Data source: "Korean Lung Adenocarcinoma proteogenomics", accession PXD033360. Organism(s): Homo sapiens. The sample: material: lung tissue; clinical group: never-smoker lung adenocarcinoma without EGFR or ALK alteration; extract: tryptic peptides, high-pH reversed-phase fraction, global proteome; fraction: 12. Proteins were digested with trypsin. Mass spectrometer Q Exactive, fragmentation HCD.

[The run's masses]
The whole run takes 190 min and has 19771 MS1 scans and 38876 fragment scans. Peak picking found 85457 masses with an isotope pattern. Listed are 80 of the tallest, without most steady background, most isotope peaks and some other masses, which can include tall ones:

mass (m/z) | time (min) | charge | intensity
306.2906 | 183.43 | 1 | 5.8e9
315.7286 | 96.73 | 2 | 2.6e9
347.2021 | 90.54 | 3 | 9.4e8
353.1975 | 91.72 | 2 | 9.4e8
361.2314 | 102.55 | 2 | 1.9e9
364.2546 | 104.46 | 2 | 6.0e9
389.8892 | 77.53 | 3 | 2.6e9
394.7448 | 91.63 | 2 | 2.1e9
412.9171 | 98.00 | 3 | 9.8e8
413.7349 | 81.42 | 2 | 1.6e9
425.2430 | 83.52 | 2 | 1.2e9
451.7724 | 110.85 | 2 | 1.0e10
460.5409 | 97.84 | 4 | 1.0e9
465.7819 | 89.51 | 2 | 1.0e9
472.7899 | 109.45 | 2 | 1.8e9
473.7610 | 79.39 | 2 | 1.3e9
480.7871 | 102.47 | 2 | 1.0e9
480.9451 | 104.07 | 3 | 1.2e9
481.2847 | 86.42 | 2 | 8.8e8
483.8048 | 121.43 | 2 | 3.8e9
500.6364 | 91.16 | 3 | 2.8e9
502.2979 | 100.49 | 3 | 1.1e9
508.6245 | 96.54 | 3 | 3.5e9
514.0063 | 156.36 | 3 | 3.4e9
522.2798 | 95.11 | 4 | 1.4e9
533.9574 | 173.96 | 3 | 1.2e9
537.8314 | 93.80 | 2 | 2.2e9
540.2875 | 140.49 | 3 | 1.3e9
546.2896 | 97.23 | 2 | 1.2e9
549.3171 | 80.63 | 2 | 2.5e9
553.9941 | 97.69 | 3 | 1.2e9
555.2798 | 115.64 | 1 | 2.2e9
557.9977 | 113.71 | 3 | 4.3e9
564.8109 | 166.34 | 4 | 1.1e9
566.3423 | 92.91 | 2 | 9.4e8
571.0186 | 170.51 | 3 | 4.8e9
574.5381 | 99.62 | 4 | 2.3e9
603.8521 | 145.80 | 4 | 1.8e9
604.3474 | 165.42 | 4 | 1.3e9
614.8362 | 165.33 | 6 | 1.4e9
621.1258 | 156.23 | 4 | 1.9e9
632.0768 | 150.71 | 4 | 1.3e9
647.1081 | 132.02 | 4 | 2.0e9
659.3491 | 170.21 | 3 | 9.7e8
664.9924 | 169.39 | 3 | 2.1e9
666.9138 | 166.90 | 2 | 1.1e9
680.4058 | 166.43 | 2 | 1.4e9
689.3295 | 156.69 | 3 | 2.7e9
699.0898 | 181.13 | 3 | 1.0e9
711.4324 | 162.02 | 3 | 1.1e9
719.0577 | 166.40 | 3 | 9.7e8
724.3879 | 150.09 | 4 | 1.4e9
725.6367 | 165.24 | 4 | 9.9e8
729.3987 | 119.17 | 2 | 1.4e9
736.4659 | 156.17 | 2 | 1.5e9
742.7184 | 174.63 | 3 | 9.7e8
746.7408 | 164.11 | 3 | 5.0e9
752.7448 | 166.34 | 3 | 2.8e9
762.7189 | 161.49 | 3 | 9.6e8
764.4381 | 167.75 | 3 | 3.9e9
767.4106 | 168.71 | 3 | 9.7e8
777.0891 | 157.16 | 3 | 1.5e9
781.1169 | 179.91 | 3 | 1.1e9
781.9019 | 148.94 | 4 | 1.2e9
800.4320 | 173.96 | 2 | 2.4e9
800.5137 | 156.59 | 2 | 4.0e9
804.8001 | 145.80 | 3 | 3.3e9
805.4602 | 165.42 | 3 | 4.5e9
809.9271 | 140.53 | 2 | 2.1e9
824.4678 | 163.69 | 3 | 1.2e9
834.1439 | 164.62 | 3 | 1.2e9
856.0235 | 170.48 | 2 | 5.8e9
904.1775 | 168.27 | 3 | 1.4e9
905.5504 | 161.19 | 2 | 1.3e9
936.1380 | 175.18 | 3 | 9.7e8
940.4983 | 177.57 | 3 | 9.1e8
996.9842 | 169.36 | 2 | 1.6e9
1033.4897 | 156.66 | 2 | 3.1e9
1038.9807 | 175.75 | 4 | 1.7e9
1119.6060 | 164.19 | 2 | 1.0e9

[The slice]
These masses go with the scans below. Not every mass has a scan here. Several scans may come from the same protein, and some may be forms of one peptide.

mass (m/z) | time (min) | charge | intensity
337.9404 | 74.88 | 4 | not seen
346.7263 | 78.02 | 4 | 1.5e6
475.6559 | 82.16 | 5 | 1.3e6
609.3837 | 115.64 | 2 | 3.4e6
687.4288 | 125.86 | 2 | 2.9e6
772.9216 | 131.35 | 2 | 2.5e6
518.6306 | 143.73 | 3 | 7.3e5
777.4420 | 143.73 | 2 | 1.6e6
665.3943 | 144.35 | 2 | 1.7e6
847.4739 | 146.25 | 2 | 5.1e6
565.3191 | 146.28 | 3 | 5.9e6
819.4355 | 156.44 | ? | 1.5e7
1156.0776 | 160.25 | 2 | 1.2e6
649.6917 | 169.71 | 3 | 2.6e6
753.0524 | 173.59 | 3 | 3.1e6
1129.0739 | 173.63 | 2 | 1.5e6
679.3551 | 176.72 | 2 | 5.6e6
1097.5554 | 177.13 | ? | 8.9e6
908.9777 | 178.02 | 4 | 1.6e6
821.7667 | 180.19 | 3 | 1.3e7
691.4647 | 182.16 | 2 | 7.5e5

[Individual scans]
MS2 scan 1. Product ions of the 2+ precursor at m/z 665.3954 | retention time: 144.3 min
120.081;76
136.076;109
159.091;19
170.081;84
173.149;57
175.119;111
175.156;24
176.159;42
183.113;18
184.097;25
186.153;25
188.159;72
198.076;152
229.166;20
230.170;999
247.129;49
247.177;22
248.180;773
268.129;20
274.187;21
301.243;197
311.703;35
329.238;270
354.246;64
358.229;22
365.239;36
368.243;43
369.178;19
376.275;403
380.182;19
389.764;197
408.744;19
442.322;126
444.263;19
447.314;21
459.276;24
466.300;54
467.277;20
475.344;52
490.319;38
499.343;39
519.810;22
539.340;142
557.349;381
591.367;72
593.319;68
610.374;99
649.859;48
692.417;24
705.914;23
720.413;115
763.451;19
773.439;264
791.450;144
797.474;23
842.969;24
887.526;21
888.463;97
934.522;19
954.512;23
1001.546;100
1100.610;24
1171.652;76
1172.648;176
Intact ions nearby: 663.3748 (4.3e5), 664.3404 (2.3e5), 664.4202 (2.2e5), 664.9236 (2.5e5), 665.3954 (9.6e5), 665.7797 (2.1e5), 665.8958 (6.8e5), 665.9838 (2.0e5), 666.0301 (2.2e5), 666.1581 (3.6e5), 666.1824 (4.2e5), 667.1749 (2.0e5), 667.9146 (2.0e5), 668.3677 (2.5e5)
Fragment matches:
y1 +K(tmt): 376.275
y2 +Y: 539.340
y3 +A: 610.374
y4 +Y: 773.439
y5 +D: 888.463
y6 +L: 1001.546
b1 +(tmt)-V: 329.238
b2 +L: 442.322
b3 +D: 557.349
b4 +Y: 720.413
b5 +A: 791.450
b6 +Y: 954.512
a1: 301.243
a4: 692.417
a5: 763.451
imm. Y: 136.076
cleaved tag: 230.170
ID: (tmt)-VLDYAYK(tmt), probability 99%

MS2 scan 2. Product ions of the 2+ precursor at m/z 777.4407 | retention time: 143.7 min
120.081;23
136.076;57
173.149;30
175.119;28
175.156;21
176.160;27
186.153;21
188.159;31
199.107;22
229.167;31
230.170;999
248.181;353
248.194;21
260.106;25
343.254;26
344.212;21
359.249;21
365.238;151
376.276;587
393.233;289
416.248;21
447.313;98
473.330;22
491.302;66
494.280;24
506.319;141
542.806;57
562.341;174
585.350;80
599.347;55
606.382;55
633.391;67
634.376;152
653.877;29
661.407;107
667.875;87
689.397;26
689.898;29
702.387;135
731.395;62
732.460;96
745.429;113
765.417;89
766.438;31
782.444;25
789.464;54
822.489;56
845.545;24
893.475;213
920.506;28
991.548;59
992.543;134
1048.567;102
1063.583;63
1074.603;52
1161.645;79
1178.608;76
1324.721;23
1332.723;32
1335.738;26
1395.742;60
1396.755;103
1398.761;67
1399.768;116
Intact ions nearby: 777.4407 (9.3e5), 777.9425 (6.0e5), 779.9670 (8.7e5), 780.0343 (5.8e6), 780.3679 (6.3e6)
Fragment matches:
y1 +K(tmt): 376.276
y2 +D: 491.302
y3 +A: 562.341
y4 +V: 661.407
y5 +Q: 789.464
y6 +M: 920.506
y7 +A: 991.548
y8 +G: 1048.567
y9 +L: 1161.645
b1 +(tmt)-Y: 393.233
b2 +L: 506.319
b4 +GA: 634.376
b5 +M: 765.417
b6 +Q: 893.475
b7 +V: 992.543
b8 +A: 1063.583
b9 +D: 1178.608
y1-NH3: 359.249
a1: 365.238
a4: 606.382
int. MQ: 260.106
imm. Y: 136.076
cleaved tag: 230.170
ID: (tmt)-YLGAMQVADK(tmt), probability 99%

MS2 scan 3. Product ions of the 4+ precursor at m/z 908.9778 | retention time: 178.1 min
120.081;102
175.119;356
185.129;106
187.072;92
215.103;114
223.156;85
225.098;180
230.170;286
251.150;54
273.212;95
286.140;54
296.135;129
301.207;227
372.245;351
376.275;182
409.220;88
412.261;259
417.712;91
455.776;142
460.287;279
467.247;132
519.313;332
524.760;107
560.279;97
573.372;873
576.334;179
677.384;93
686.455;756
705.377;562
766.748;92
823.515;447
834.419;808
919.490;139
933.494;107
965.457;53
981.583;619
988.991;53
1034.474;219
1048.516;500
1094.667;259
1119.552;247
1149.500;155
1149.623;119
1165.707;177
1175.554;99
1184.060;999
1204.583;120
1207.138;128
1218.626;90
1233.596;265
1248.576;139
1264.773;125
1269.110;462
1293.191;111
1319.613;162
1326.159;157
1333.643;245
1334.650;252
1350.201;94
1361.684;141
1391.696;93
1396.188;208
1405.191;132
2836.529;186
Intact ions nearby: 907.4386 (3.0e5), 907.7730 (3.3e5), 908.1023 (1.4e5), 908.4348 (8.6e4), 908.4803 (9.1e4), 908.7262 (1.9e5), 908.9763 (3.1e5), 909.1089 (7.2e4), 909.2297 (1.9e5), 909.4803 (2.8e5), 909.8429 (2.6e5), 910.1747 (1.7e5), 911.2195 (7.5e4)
Fragment matches:
y1 +R: 175.119
y4 +TAL: 460.287
y5 +L: 573.372
y6 +I: 686.455
y7 +H: 823.515
y7++: 412.261
y8++ +S: 455.776
y9 +A: 981.583
y10 +L: 1094.667
y11 +A: 1165.707
y12 +V: 1264.773
y22++: 1149.623
y22+++: 766.748
y23++ +D: 1207.138
b1 +(tmt)-A: 301.207
b2 +A: 372.245
b3 +F: 519.313
b4 +G: 576.334
b5 +E: 705.377
b6 +E: 834.419
b7 +V: 933.494
b8 +D: 1048.516
b9 +A: 1119.552
b10 +V: 1218.626
b11 +D: 1333.643
b17++: 988.991
b21++: 1184.060
b22++ +V: 1233.596
b23++ +A: 1269.110
b21-NH3++: 1175.554
b26-NH3++: 1396.188
a1: 273.212
a5: 677.384
int. AL: 185.129
int. GE: 187.072
int. VD: 215.103
int. HI-CO: 223.156
int. SH: 225.098
int. HI: 251.150
int. VDA: 286.140
int. ASH: 296.135
int. LASH: 409.220
imm. F: 120.081
cleaved tag: 230.170
b11 M+1: 1334.650
ID: (tmt)-AAFGEEVDAVDTGISRETSSDVALASHILTALR isolated at M+2, probability 99%

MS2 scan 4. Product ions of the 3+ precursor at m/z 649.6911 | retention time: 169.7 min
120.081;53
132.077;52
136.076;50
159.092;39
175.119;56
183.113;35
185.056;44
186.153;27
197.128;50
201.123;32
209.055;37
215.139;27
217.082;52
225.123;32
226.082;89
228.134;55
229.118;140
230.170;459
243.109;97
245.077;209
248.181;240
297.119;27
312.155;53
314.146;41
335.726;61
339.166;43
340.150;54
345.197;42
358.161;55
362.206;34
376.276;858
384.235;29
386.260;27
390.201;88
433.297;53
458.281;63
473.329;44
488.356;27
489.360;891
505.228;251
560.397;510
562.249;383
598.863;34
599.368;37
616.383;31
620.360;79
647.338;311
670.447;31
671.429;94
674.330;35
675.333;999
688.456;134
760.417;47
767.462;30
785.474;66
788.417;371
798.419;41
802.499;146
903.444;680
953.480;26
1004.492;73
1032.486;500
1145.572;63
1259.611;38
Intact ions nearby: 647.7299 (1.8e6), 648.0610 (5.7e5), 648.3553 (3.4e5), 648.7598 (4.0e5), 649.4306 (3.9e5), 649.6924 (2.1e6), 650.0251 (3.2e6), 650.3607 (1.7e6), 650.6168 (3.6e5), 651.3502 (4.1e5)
Fragment matches:
y1 +K(tmt): 376.276
y2 +L: 489.360
y3 +A: 560.397
y4 +Q: 688.456
y5 +N: 802.499
b1 +(tmt)-C(cam): 390.201
b2 +D: 505.228
b3 +G: 562.249
b4 +L: 675.333
b5 +I: 788.417
b6 +D: 903.444
b7 +E: 1032.486
b8 +L: 1145.572
b9 +N: 1259.611
y4-H2O: 670.447
y4-NH3: 671.429
y5-NH3: 785.474
a1: 362.206
a4: 647.338
a5: 760.417
a7: 1004.492
int. ID-CO: 201.123
int. DE-CO: 217.082
int. LN: 228.134
int. ID: 229.118
int. NQ: 243.109
int. DE: 245.077
int. NQA: 314.146
int. IDE-H2O: 340.150
int. IDE: 358.161
cleaved tag: 230.170
ID: (tmt)-C(cam)DGLIDELNQALK(tmt), probability 99%

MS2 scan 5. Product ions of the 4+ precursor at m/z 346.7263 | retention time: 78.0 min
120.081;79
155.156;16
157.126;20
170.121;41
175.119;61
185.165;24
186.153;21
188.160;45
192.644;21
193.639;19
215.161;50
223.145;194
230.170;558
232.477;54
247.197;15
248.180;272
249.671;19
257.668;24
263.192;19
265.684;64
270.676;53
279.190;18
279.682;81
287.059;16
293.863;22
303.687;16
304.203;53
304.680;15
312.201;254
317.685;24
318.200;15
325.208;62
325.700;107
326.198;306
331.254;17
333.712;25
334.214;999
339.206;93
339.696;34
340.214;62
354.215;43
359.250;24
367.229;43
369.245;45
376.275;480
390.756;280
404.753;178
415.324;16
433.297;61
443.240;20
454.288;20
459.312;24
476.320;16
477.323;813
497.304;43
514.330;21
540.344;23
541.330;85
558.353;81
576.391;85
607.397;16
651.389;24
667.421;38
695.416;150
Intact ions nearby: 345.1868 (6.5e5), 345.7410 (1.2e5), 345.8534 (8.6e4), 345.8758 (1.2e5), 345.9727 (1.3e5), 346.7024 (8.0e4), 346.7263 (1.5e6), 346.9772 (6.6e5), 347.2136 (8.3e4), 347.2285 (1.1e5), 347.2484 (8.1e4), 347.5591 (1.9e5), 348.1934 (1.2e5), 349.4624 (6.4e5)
Fragment matches:
y1 +K(tmt): 376.275
y2 +T: 477.323
y3 +V: 576.391
b1++ +(tmt)-R: 193.639
b3 +AT: 558.353
b3++: 279.682
b4 +H: 695.416
b4+++: 232.477
b5++ +L: 404.753
b6++ +V: 454.288
y1-NH3: 359.250
y2-H2O: 459.312
b3-H2O: 540.344
b3-NH3: 541.330
b3-H2O++: 270.676
b4-H2O++: 339.206
b4-NH3++: 339.696
a4: 667.421
cleaved tag: 230.170
ID: (tmt)-RATHLVTK(tmt), probability 99%

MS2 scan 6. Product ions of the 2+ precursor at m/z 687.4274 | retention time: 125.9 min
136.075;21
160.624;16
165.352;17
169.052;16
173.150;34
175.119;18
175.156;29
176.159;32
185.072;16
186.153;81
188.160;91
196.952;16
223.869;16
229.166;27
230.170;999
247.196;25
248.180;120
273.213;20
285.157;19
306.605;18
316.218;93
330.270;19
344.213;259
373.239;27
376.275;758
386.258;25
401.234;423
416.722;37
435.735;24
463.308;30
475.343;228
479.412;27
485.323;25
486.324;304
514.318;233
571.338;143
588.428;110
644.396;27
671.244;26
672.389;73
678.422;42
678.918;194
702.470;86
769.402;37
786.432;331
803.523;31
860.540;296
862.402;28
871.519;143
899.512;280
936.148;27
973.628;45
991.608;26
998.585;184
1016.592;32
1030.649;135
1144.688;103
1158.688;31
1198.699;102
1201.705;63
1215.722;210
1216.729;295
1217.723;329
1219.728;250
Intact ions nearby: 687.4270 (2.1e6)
Fragment matches:
y1 +K(tmt): 376.275
y2 +V: 475.343
y3 +L: 588.428
y4 +N: 702.470
y5 +T: 803.523
y6 +G: 860.540
y7 +I: 973.628
y8 +G: 1030.649
b1 +(tmt)-N: 344.213
b2 +G: 401.234
b3 +I: 514.318
b4 +G: 571.338
b5 +T: 672.389
b6 +N: 786.432
b7 +L: 899.512
b8 +V: 998.585
b6-NH3: 769.402
a1: 316.218
a2: 373.239
a3: 486.324
a5: 644.396
a7: 871.519
precursor-H2O++: 678.422
precursor-NH3++: 678.918
cleaved tag: 230.170
ID: (tmt)-NGIGTNLVK(tmt), probability 99%

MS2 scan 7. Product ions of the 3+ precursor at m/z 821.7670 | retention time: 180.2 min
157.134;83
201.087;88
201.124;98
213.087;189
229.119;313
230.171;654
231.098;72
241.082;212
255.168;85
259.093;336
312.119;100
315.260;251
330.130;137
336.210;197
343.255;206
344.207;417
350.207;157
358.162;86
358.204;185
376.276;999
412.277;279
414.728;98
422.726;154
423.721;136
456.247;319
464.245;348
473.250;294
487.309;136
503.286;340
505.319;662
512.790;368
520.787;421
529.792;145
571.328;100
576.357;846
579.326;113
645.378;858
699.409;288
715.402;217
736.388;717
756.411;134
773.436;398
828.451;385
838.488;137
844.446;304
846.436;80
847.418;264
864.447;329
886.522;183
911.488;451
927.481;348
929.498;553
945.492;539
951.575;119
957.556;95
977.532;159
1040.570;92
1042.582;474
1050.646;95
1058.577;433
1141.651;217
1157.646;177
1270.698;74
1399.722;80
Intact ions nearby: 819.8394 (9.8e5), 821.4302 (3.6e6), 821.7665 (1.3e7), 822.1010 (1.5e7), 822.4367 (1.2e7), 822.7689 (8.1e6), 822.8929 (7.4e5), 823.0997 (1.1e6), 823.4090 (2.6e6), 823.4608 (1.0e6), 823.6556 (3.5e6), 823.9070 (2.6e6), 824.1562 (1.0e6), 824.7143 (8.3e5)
Fragment matches: no ion series assigned
ID: no peptide assigned

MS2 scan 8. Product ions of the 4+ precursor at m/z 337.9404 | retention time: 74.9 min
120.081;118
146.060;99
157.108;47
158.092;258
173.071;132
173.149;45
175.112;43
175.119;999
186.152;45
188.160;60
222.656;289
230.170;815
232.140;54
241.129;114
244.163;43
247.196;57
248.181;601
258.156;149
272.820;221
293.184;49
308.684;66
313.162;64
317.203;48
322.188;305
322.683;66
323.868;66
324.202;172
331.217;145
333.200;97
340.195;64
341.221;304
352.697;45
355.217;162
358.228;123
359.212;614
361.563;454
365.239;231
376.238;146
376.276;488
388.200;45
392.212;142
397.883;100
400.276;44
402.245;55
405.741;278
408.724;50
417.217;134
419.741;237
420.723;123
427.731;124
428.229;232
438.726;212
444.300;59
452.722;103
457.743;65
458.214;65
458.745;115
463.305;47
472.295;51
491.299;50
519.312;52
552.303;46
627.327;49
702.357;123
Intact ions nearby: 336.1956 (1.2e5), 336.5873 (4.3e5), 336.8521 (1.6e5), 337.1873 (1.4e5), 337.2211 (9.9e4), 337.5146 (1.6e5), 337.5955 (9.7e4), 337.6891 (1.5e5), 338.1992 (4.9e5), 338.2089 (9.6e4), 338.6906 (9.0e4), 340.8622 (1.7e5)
Fragment matches:
y1 +R: 175.119
y2 +R: 331.217
y3 +L: 444.300
y3++: 222.656
y5++ +ME: 352.697
y6++ +E: 417.217
b1 +(tmt)-E: 359.212
b2++ +R: 258.156
b3++ +E: 322.683
b4++ +M: 388.200
b5++ +E: 452.722
y1-H2O: 157.108
y1-NH3: 158.092
b3-NH3: 627.327
cleaved tag: 230.170
ID: (tmt)-EREMELRR isolated at M+1, probability 99%

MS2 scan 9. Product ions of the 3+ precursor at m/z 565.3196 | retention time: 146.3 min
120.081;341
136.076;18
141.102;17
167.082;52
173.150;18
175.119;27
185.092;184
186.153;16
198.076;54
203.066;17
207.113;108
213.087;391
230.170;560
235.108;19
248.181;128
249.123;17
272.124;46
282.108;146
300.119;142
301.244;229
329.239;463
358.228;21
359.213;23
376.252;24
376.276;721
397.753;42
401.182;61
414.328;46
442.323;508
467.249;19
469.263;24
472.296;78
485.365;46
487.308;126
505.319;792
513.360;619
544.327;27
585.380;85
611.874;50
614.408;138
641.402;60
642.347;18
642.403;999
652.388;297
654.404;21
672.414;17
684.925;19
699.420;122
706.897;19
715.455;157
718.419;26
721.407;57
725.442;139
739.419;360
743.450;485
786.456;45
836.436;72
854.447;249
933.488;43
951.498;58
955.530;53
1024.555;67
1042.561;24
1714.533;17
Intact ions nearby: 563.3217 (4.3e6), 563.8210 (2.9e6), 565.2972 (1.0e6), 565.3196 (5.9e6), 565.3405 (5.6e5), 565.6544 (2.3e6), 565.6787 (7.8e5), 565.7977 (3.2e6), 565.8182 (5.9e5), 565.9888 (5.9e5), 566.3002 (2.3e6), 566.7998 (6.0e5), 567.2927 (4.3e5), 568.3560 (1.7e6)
Fragment matches:
y1 +K(tmt): 376.276
y2 +E: 505.319
y3 +F: 652.388
y4 +S: 739.419
y5 +D: 854.447
y6 +P: 951.498
b1 +(tmt)-V: 329.239
b2 +L: 442.323
b3 +A: 513.360
b4 +E: 642.403
b5 +T: 743.450
b7 +PD: 955.530
b8 +S: 1042.561
y2-H2O: 487.308
y4-H2O: 721.407
y5-H2O: 836.436
y6-H2O: 933.488
y6-H2O++: 467.249
b5-H2O: 725.442
b8-H2O: 1024.555
a1: 301.244
a2: 414.328
a3: 485.365
a4: 614.408
a5: 715.455
int. PD-CO: 185.092
int. DS: 203.066
int. SF-CO: 207.113
int. PD: 213.087
int. SF: 235.108
int. PDS-H2O: 282.108
int. PDS: 300.119
imm. F: 120.081
cleaved tag: 230.170
ID: (tmt)-VLAETPDSFEK(tmt), probability 99%

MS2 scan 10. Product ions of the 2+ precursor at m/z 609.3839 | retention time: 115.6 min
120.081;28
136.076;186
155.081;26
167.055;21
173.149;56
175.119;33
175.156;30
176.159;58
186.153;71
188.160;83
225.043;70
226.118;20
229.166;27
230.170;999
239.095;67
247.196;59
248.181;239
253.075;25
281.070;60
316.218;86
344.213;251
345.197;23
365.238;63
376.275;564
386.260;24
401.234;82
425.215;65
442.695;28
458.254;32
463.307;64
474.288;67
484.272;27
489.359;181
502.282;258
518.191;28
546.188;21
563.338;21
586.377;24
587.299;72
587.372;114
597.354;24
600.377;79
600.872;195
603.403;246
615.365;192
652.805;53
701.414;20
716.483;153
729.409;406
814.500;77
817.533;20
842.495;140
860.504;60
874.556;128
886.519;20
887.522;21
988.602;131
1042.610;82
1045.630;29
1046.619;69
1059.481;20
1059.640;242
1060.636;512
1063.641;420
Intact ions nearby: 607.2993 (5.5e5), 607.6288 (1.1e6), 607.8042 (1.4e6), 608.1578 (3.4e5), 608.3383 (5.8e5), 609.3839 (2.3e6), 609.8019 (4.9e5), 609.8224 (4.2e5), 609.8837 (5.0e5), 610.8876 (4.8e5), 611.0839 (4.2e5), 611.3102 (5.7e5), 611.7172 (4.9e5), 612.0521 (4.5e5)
Fragment matches:
y1 +K(tmt): 376.275
y2 +I: 489.359
y3 +N: 603.403
y4 +L: 716.483
y5 +T: 817.533
y6 +G: 874.556
b1 +(tmt)-N: 344.213
b2 +G: 401.234
b3 +T: 502.282
b4 +L: 615.365
b5 +N: 729.409
b6 +I: 842.495
y3-NH3: 586.377
b3-H2O: 484.272
b4-H2O: 597.354
a1: 316.218
a3: 474.288
a4: 587.372
a5: 701.414
a6: 814.500
precursor-H2O++: 600.377
precursor-NH3++: 600.872
cleaved tag: 230.170
ID: (tmt)-NGTLNIK(tmt), probability 99%

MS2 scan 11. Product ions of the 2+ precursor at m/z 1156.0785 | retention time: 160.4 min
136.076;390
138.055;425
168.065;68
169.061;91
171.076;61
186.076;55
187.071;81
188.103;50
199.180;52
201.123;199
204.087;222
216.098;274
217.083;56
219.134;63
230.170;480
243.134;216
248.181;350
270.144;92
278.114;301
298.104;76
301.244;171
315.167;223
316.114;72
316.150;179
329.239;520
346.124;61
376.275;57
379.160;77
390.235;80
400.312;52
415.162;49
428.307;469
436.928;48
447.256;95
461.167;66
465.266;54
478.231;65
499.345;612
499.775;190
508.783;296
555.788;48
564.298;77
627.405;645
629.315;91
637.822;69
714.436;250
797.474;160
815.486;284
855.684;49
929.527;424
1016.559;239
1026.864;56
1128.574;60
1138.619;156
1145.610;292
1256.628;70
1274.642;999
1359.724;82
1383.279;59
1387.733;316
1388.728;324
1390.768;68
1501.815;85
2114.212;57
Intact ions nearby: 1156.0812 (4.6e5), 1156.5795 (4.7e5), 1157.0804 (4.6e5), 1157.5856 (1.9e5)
Fragment matches:
y2 +TV: 219.134
b1 +(tmt)-V: 329.239
b2 +V: 428.307
b3 +A: 499.345
b4 +Q: 627.405
b5 +S: 714.436
b6 +T: 815.486
b7 +N: 929.527
b8 +S: 1016.559
b9 +E: 1145.610
b10 +E: 1274.642
b11 +I: 1387.733
y2-H2O: 201.123
y3-H2O: 315.167
y3-NH3: 316.150
y4-H2O: 478.231
b6-H2O: 797.474
b9-NH3: 1128.574
b10-H2O: 1256.628
a1: 301.244
a2: 400.312
int. EG-H2O: 169.061
int. EG: 187.071
int. QS-CO: 188.103
int. QS: 216.098
int. SE: 217.083
int. EI: 243.134
int. YN: 278.114
int. EGE-H2O: 298.104
int. EGE: 316.114
int. SEE: 346.124
int. YNT: 379.160
imm. Y: 136.076
cleaved tag: 230.170
b11 M+1: 1388.728
ID: (tmt)-VVAQSTNSEEIIEGEYNTV, probability 99%

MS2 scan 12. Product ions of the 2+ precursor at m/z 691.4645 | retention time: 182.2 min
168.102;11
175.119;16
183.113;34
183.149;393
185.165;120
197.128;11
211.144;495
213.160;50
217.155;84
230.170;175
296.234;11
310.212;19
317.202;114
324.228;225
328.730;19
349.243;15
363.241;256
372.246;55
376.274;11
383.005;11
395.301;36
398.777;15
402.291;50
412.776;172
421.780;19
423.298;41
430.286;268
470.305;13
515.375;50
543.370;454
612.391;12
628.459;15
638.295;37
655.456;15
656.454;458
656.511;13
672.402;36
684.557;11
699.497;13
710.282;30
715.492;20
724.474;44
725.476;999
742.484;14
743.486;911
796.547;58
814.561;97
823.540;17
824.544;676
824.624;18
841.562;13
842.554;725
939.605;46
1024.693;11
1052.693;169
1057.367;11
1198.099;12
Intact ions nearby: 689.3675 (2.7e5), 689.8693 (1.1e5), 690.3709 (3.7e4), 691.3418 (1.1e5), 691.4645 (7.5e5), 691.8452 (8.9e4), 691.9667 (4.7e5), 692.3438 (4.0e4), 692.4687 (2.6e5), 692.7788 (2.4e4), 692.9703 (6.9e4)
Fragment matches:
y2 +VV: 217.155
b1 +(tmt)-S: 317.202
b2 +I: 430.286
b3 +L: 543.370
b4 +L: 656.454
b5 +S: 743.486
b6 +V: 842.554
b7 +P: 939.605
b8 +L: 1052.693
b5-H2O: 725.476
b6-H2O: 824.544
a2: 402.291
a3: 515.375
a4: 628.459
a5: 715.492
a6: 814.561
a8: 1024.693
int. PL-CO: 183.149
int. LV-CO: 185.165
int. VP: 197.128
int. PL: 211.144
int. LV: 213.160
int. VPL: 310.212
int. PLL: 324.228
int. VPLL: 423.298
cleaved tag: 230.170
ID: (tmt)-SILLSVPLLVV, probability 99%

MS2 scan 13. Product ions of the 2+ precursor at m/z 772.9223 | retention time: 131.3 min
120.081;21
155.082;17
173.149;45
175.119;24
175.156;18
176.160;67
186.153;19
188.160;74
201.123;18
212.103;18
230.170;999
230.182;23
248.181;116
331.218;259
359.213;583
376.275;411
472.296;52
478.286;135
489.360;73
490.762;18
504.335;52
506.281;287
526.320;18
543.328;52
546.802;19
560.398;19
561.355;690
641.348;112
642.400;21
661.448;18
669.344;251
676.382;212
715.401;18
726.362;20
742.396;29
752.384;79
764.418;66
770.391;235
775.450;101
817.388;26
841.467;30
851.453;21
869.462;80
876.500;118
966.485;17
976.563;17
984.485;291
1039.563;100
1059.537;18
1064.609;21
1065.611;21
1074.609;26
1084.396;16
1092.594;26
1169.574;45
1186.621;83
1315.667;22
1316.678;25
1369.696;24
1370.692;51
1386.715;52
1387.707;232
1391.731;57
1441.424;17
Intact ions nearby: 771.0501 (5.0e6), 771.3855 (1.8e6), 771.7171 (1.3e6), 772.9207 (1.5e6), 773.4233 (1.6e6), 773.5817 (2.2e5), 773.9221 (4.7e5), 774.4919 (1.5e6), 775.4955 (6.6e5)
Fragment matches:
y1 +K(tmt): 376.275
y2 +Q: 504.335
y3 +G: 561.355
y4 +D: 676.382
y5 +V: 775.450
y6 +T: 876.500
y7 +Y: 1039.563
y8 +F: 1186.621
b1 +(tmt)-E: 359.213
b2 +F: 506.281
b3 +Y: 669.344
b4 +T: 770.391
b5 +V: 869.462
b6 +D: 984.485
b8 +GQ: 1169.574
b4-H2O: 752.384
b5-H2O: 851.453
b6-H2O: 966.485
a1: 331.218
a2: 478.286
a3: 641.348
a4: 742.396
a5: 841.467
int. TV: 201.123
imm. F: 120.081
cleaved tag: 230.170
ID: (tmt)-EFYTVDGQK(tmt), probability 99%

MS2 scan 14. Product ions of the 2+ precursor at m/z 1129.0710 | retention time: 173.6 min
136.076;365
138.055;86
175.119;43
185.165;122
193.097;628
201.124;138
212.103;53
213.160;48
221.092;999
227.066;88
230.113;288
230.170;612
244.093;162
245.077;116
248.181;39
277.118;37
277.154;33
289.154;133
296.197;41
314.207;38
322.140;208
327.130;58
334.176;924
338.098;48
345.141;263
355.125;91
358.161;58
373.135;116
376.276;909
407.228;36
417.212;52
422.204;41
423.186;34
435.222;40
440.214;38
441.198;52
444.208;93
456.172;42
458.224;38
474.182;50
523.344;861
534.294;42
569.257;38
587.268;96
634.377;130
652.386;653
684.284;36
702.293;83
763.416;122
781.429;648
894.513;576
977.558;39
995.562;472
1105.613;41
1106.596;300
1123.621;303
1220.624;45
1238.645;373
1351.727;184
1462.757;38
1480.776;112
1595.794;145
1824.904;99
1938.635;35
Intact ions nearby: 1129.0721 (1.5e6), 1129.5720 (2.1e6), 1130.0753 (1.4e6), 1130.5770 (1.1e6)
Fragment matches:
y1 +K(tmt): 376.276
y2 +F: 523.344
y3 +E: 652.386
y4 +E: 781.429
y5 +L: 894.513
y6 +T: 995.562
y7 +Q: 1123.621
y8 +D: 1238.645
y9 +L: 1351.727
y10 +E: 1480.776
y11 +D: 1595.794
y13 +TQ: 1824.904
b2 +GY: 221.092
b3 +L: 334.176
b5 +VT: 534.294
y3-H2O: 634.377
y4-H2O: 763.416
y6-H2O: 977.558
y7-H2O: 1105.613
y7-NH3: 1106.596
y10-H2O: 1462.757
a2: 193.097
int. LV-CO: 185.165
int. VT: 201.124
int. TQ-H2O: 212.103
int. LV: 213.160
int. DE-H2O: 227.066
int. TQ: 230.113
int. QD: 244.093
int. DE: 245.077
int. EF: 277.118
int. YL: 277.154
int. LVT-H2O: 296.197
int. LVT: 314.207
int. TQD-H2O: 327.130
int. TQD: 345.141
int. QDE-H2O: 355.125
int. DEL: 358.161
int. QDE: 373.135
int. VTQD: 444.208
int. LDQT: 458.224
int. TQDE: 474.182
imm. Y: 136.076
cleaved tag: 230.170
ID: GYLVTQDELDQTLEEFK(tmt), probability 99%

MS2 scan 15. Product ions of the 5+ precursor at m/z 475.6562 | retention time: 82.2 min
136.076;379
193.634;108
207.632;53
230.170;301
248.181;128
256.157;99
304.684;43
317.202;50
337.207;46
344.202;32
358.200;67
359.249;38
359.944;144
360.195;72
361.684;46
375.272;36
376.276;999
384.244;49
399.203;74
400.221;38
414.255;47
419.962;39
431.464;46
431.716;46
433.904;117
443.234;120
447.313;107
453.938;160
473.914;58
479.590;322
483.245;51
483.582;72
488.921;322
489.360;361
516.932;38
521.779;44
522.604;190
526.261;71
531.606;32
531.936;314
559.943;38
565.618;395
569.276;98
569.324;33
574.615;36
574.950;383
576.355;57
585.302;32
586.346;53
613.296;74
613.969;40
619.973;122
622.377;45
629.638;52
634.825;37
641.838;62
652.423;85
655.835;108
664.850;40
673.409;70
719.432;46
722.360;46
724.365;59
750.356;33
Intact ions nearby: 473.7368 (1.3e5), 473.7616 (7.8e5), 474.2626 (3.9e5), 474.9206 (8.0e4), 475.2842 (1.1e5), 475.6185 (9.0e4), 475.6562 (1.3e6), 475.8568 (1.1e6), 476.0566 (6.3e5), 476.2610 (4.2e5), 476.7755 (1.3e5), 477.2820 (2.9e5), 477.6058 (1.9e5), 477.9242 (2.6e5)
Fragment matches:
y1 +K(tmt): 376.276
y2 +L: 489.360
y3 +Y: 652.423
b3 +(tmt)-ARE: 586.346
b4++ +E: 358.200
b7++ +QAQ: 521.779
b8+++ +R: 400.221
b9+++ +E: 443.234
b10+++ +H: 488.921
b11+++ +E: 531.936
b12+++ +E: 574.950
y1-NH3: 359.249
b3-NH3: 569.324
b9-NH3++: 655.835
b10-NH3++: 724.365
imm. Y: 136.076
cleaved tag: 230.170
ID: (tmt)-AREEQAQREHEEYLK(tmt), probability 99%

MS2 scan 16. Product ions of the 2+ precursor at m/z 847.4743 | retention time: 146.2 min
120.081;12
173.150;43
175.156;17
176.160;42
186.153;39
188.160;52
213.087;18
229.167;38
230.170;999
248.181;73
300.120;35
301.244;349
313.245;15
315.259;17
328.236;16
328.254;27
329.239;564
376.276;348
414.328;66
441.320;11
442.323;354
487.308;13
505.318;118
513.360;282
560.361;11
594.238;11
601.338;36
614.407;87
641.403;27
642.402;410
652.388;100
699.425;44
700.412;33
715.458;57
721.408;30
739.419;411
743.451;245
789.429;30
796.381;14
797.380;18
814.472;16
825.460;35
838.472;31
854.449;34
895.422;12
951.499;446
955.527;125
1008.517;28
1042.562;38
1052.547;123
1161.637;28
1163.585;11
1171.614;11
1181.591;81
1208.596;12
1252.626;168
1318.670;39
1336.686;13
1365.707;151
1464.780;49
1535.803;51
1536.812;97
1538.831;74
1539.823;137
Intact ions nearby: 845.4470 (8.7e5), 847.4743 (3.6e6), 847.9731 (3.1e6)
The same neutral mass as scan 9, in a different charge state and at about the same time. Recurring here: that scan's b7, b8, y1, y2, y3, y4, y5 and y6.
Fragment matches:
y1 +K(tmt): 376.276
y2 +E: 505.318
y3 +F: 652.388
y4 +S: 739.419
y5 +D: 854.449
y6 +P: 951.499
y7 +T: 1052.547
y8 +E: 1181.591
y9 +A: 1252.626
y10 +L: 1365.707
b1 +(tmt)-V: 329.239
b2 +L: 442.323
b3 +A: 513.360
b4 +E: 642.402
b5 +T: 743.451
b7 +PD: 955.527
b8 +S: 1042.562
b10 +FE: 1318.670
y2-H2O: 487.308
y4-H2O: 721.408
y8-H2O: 1163.585
b9-H2O: 1171.614
a1: 301.244
a2: 414.328
a4: 614.407
a5: 715.458
precursor-H2O++: 838.472
int. PD: 213.087
int. PDS: 300.120
imm. F: 120.081
cleaved tag: 230.170
ID: (tmt)-VLAETPDSFEK(tmt), probability 99%

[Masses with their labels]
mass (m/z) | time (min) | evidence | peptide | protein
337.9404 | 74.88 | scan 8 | (tmt)-EREMELRR isolated at M+1 | PHLDB1
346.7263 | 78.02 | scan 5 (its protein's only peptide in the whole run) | (tmt)-RATHLVTK(tmt) | SIK3 (rests on one peptide)
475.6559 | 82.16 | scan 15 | (tmt)-AREEQAQREHEEYLK(tmt) | DDRGK1
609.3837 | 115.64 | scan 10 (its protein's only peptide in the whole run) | (tmt)-NGTLNIK(tmt) | NAT10 (rests on one peptide)
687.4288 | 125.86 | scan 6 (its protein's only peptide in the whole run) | (tmt)-NGIGTNLVK(tmt) | NAA30 (rests on one peptide)
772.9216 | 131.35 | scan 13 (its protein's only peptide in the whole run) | (tmt)-EFYTVDGQK(tmt) | CEMIP2 (rests on one peptide)
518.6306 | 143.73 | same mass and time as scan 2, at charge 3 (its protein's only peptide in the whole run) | (tmt)-YLGAMQVADK(tmt) | CTNNBL1 (rests on one peptide)
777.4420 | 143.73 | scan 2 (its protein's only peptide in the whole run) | (tmt)-YLGAMQVADK(tmt) | CTNNBL1 (rests on one peptide)
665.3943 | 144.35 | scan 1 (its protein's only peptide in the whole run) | (tmt)-VLDYAYK(tmt) | ME3 (rests on one peptide)
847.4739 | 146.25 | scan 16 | (tmt)-VLAETPDSFEK(tmt) | NUP88
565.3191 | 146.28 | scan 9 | (tmt)-VLAETPDSFEK(tmt) | NUP88
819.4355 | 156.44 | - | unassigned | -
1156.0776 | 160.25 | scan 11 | (tmt)-VVAQSTNSEEIIEGEYNTV | TXNRD1
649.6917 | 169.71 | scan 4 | (tmt)-C(cam)DGLIDELNQALK(tmt) | ECHS1
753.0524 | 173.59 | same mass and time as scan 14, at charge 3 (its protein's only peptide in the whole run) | GYLVTQDELDQTLEEFK(tmt) | POLR2E (rests on one peptide)
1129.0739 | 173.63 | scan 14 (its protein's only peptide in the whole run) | GYLVTQDELDQTLEEFK(tmt) | POLR2E (rests on one peptide)
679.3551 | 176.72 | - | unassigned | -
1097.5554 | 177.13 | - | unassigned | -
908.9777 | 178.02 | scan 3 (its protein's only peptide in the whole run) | (tmt)-AAFGEEVDAVDTGISRETSSDVALASHILTALR isolated at M+2 | DFFA (rests on one peptide)
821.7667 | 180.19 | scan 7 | unassigned | -
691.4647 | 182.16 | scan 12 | (tmt)-SILLSVPLLVV | COPA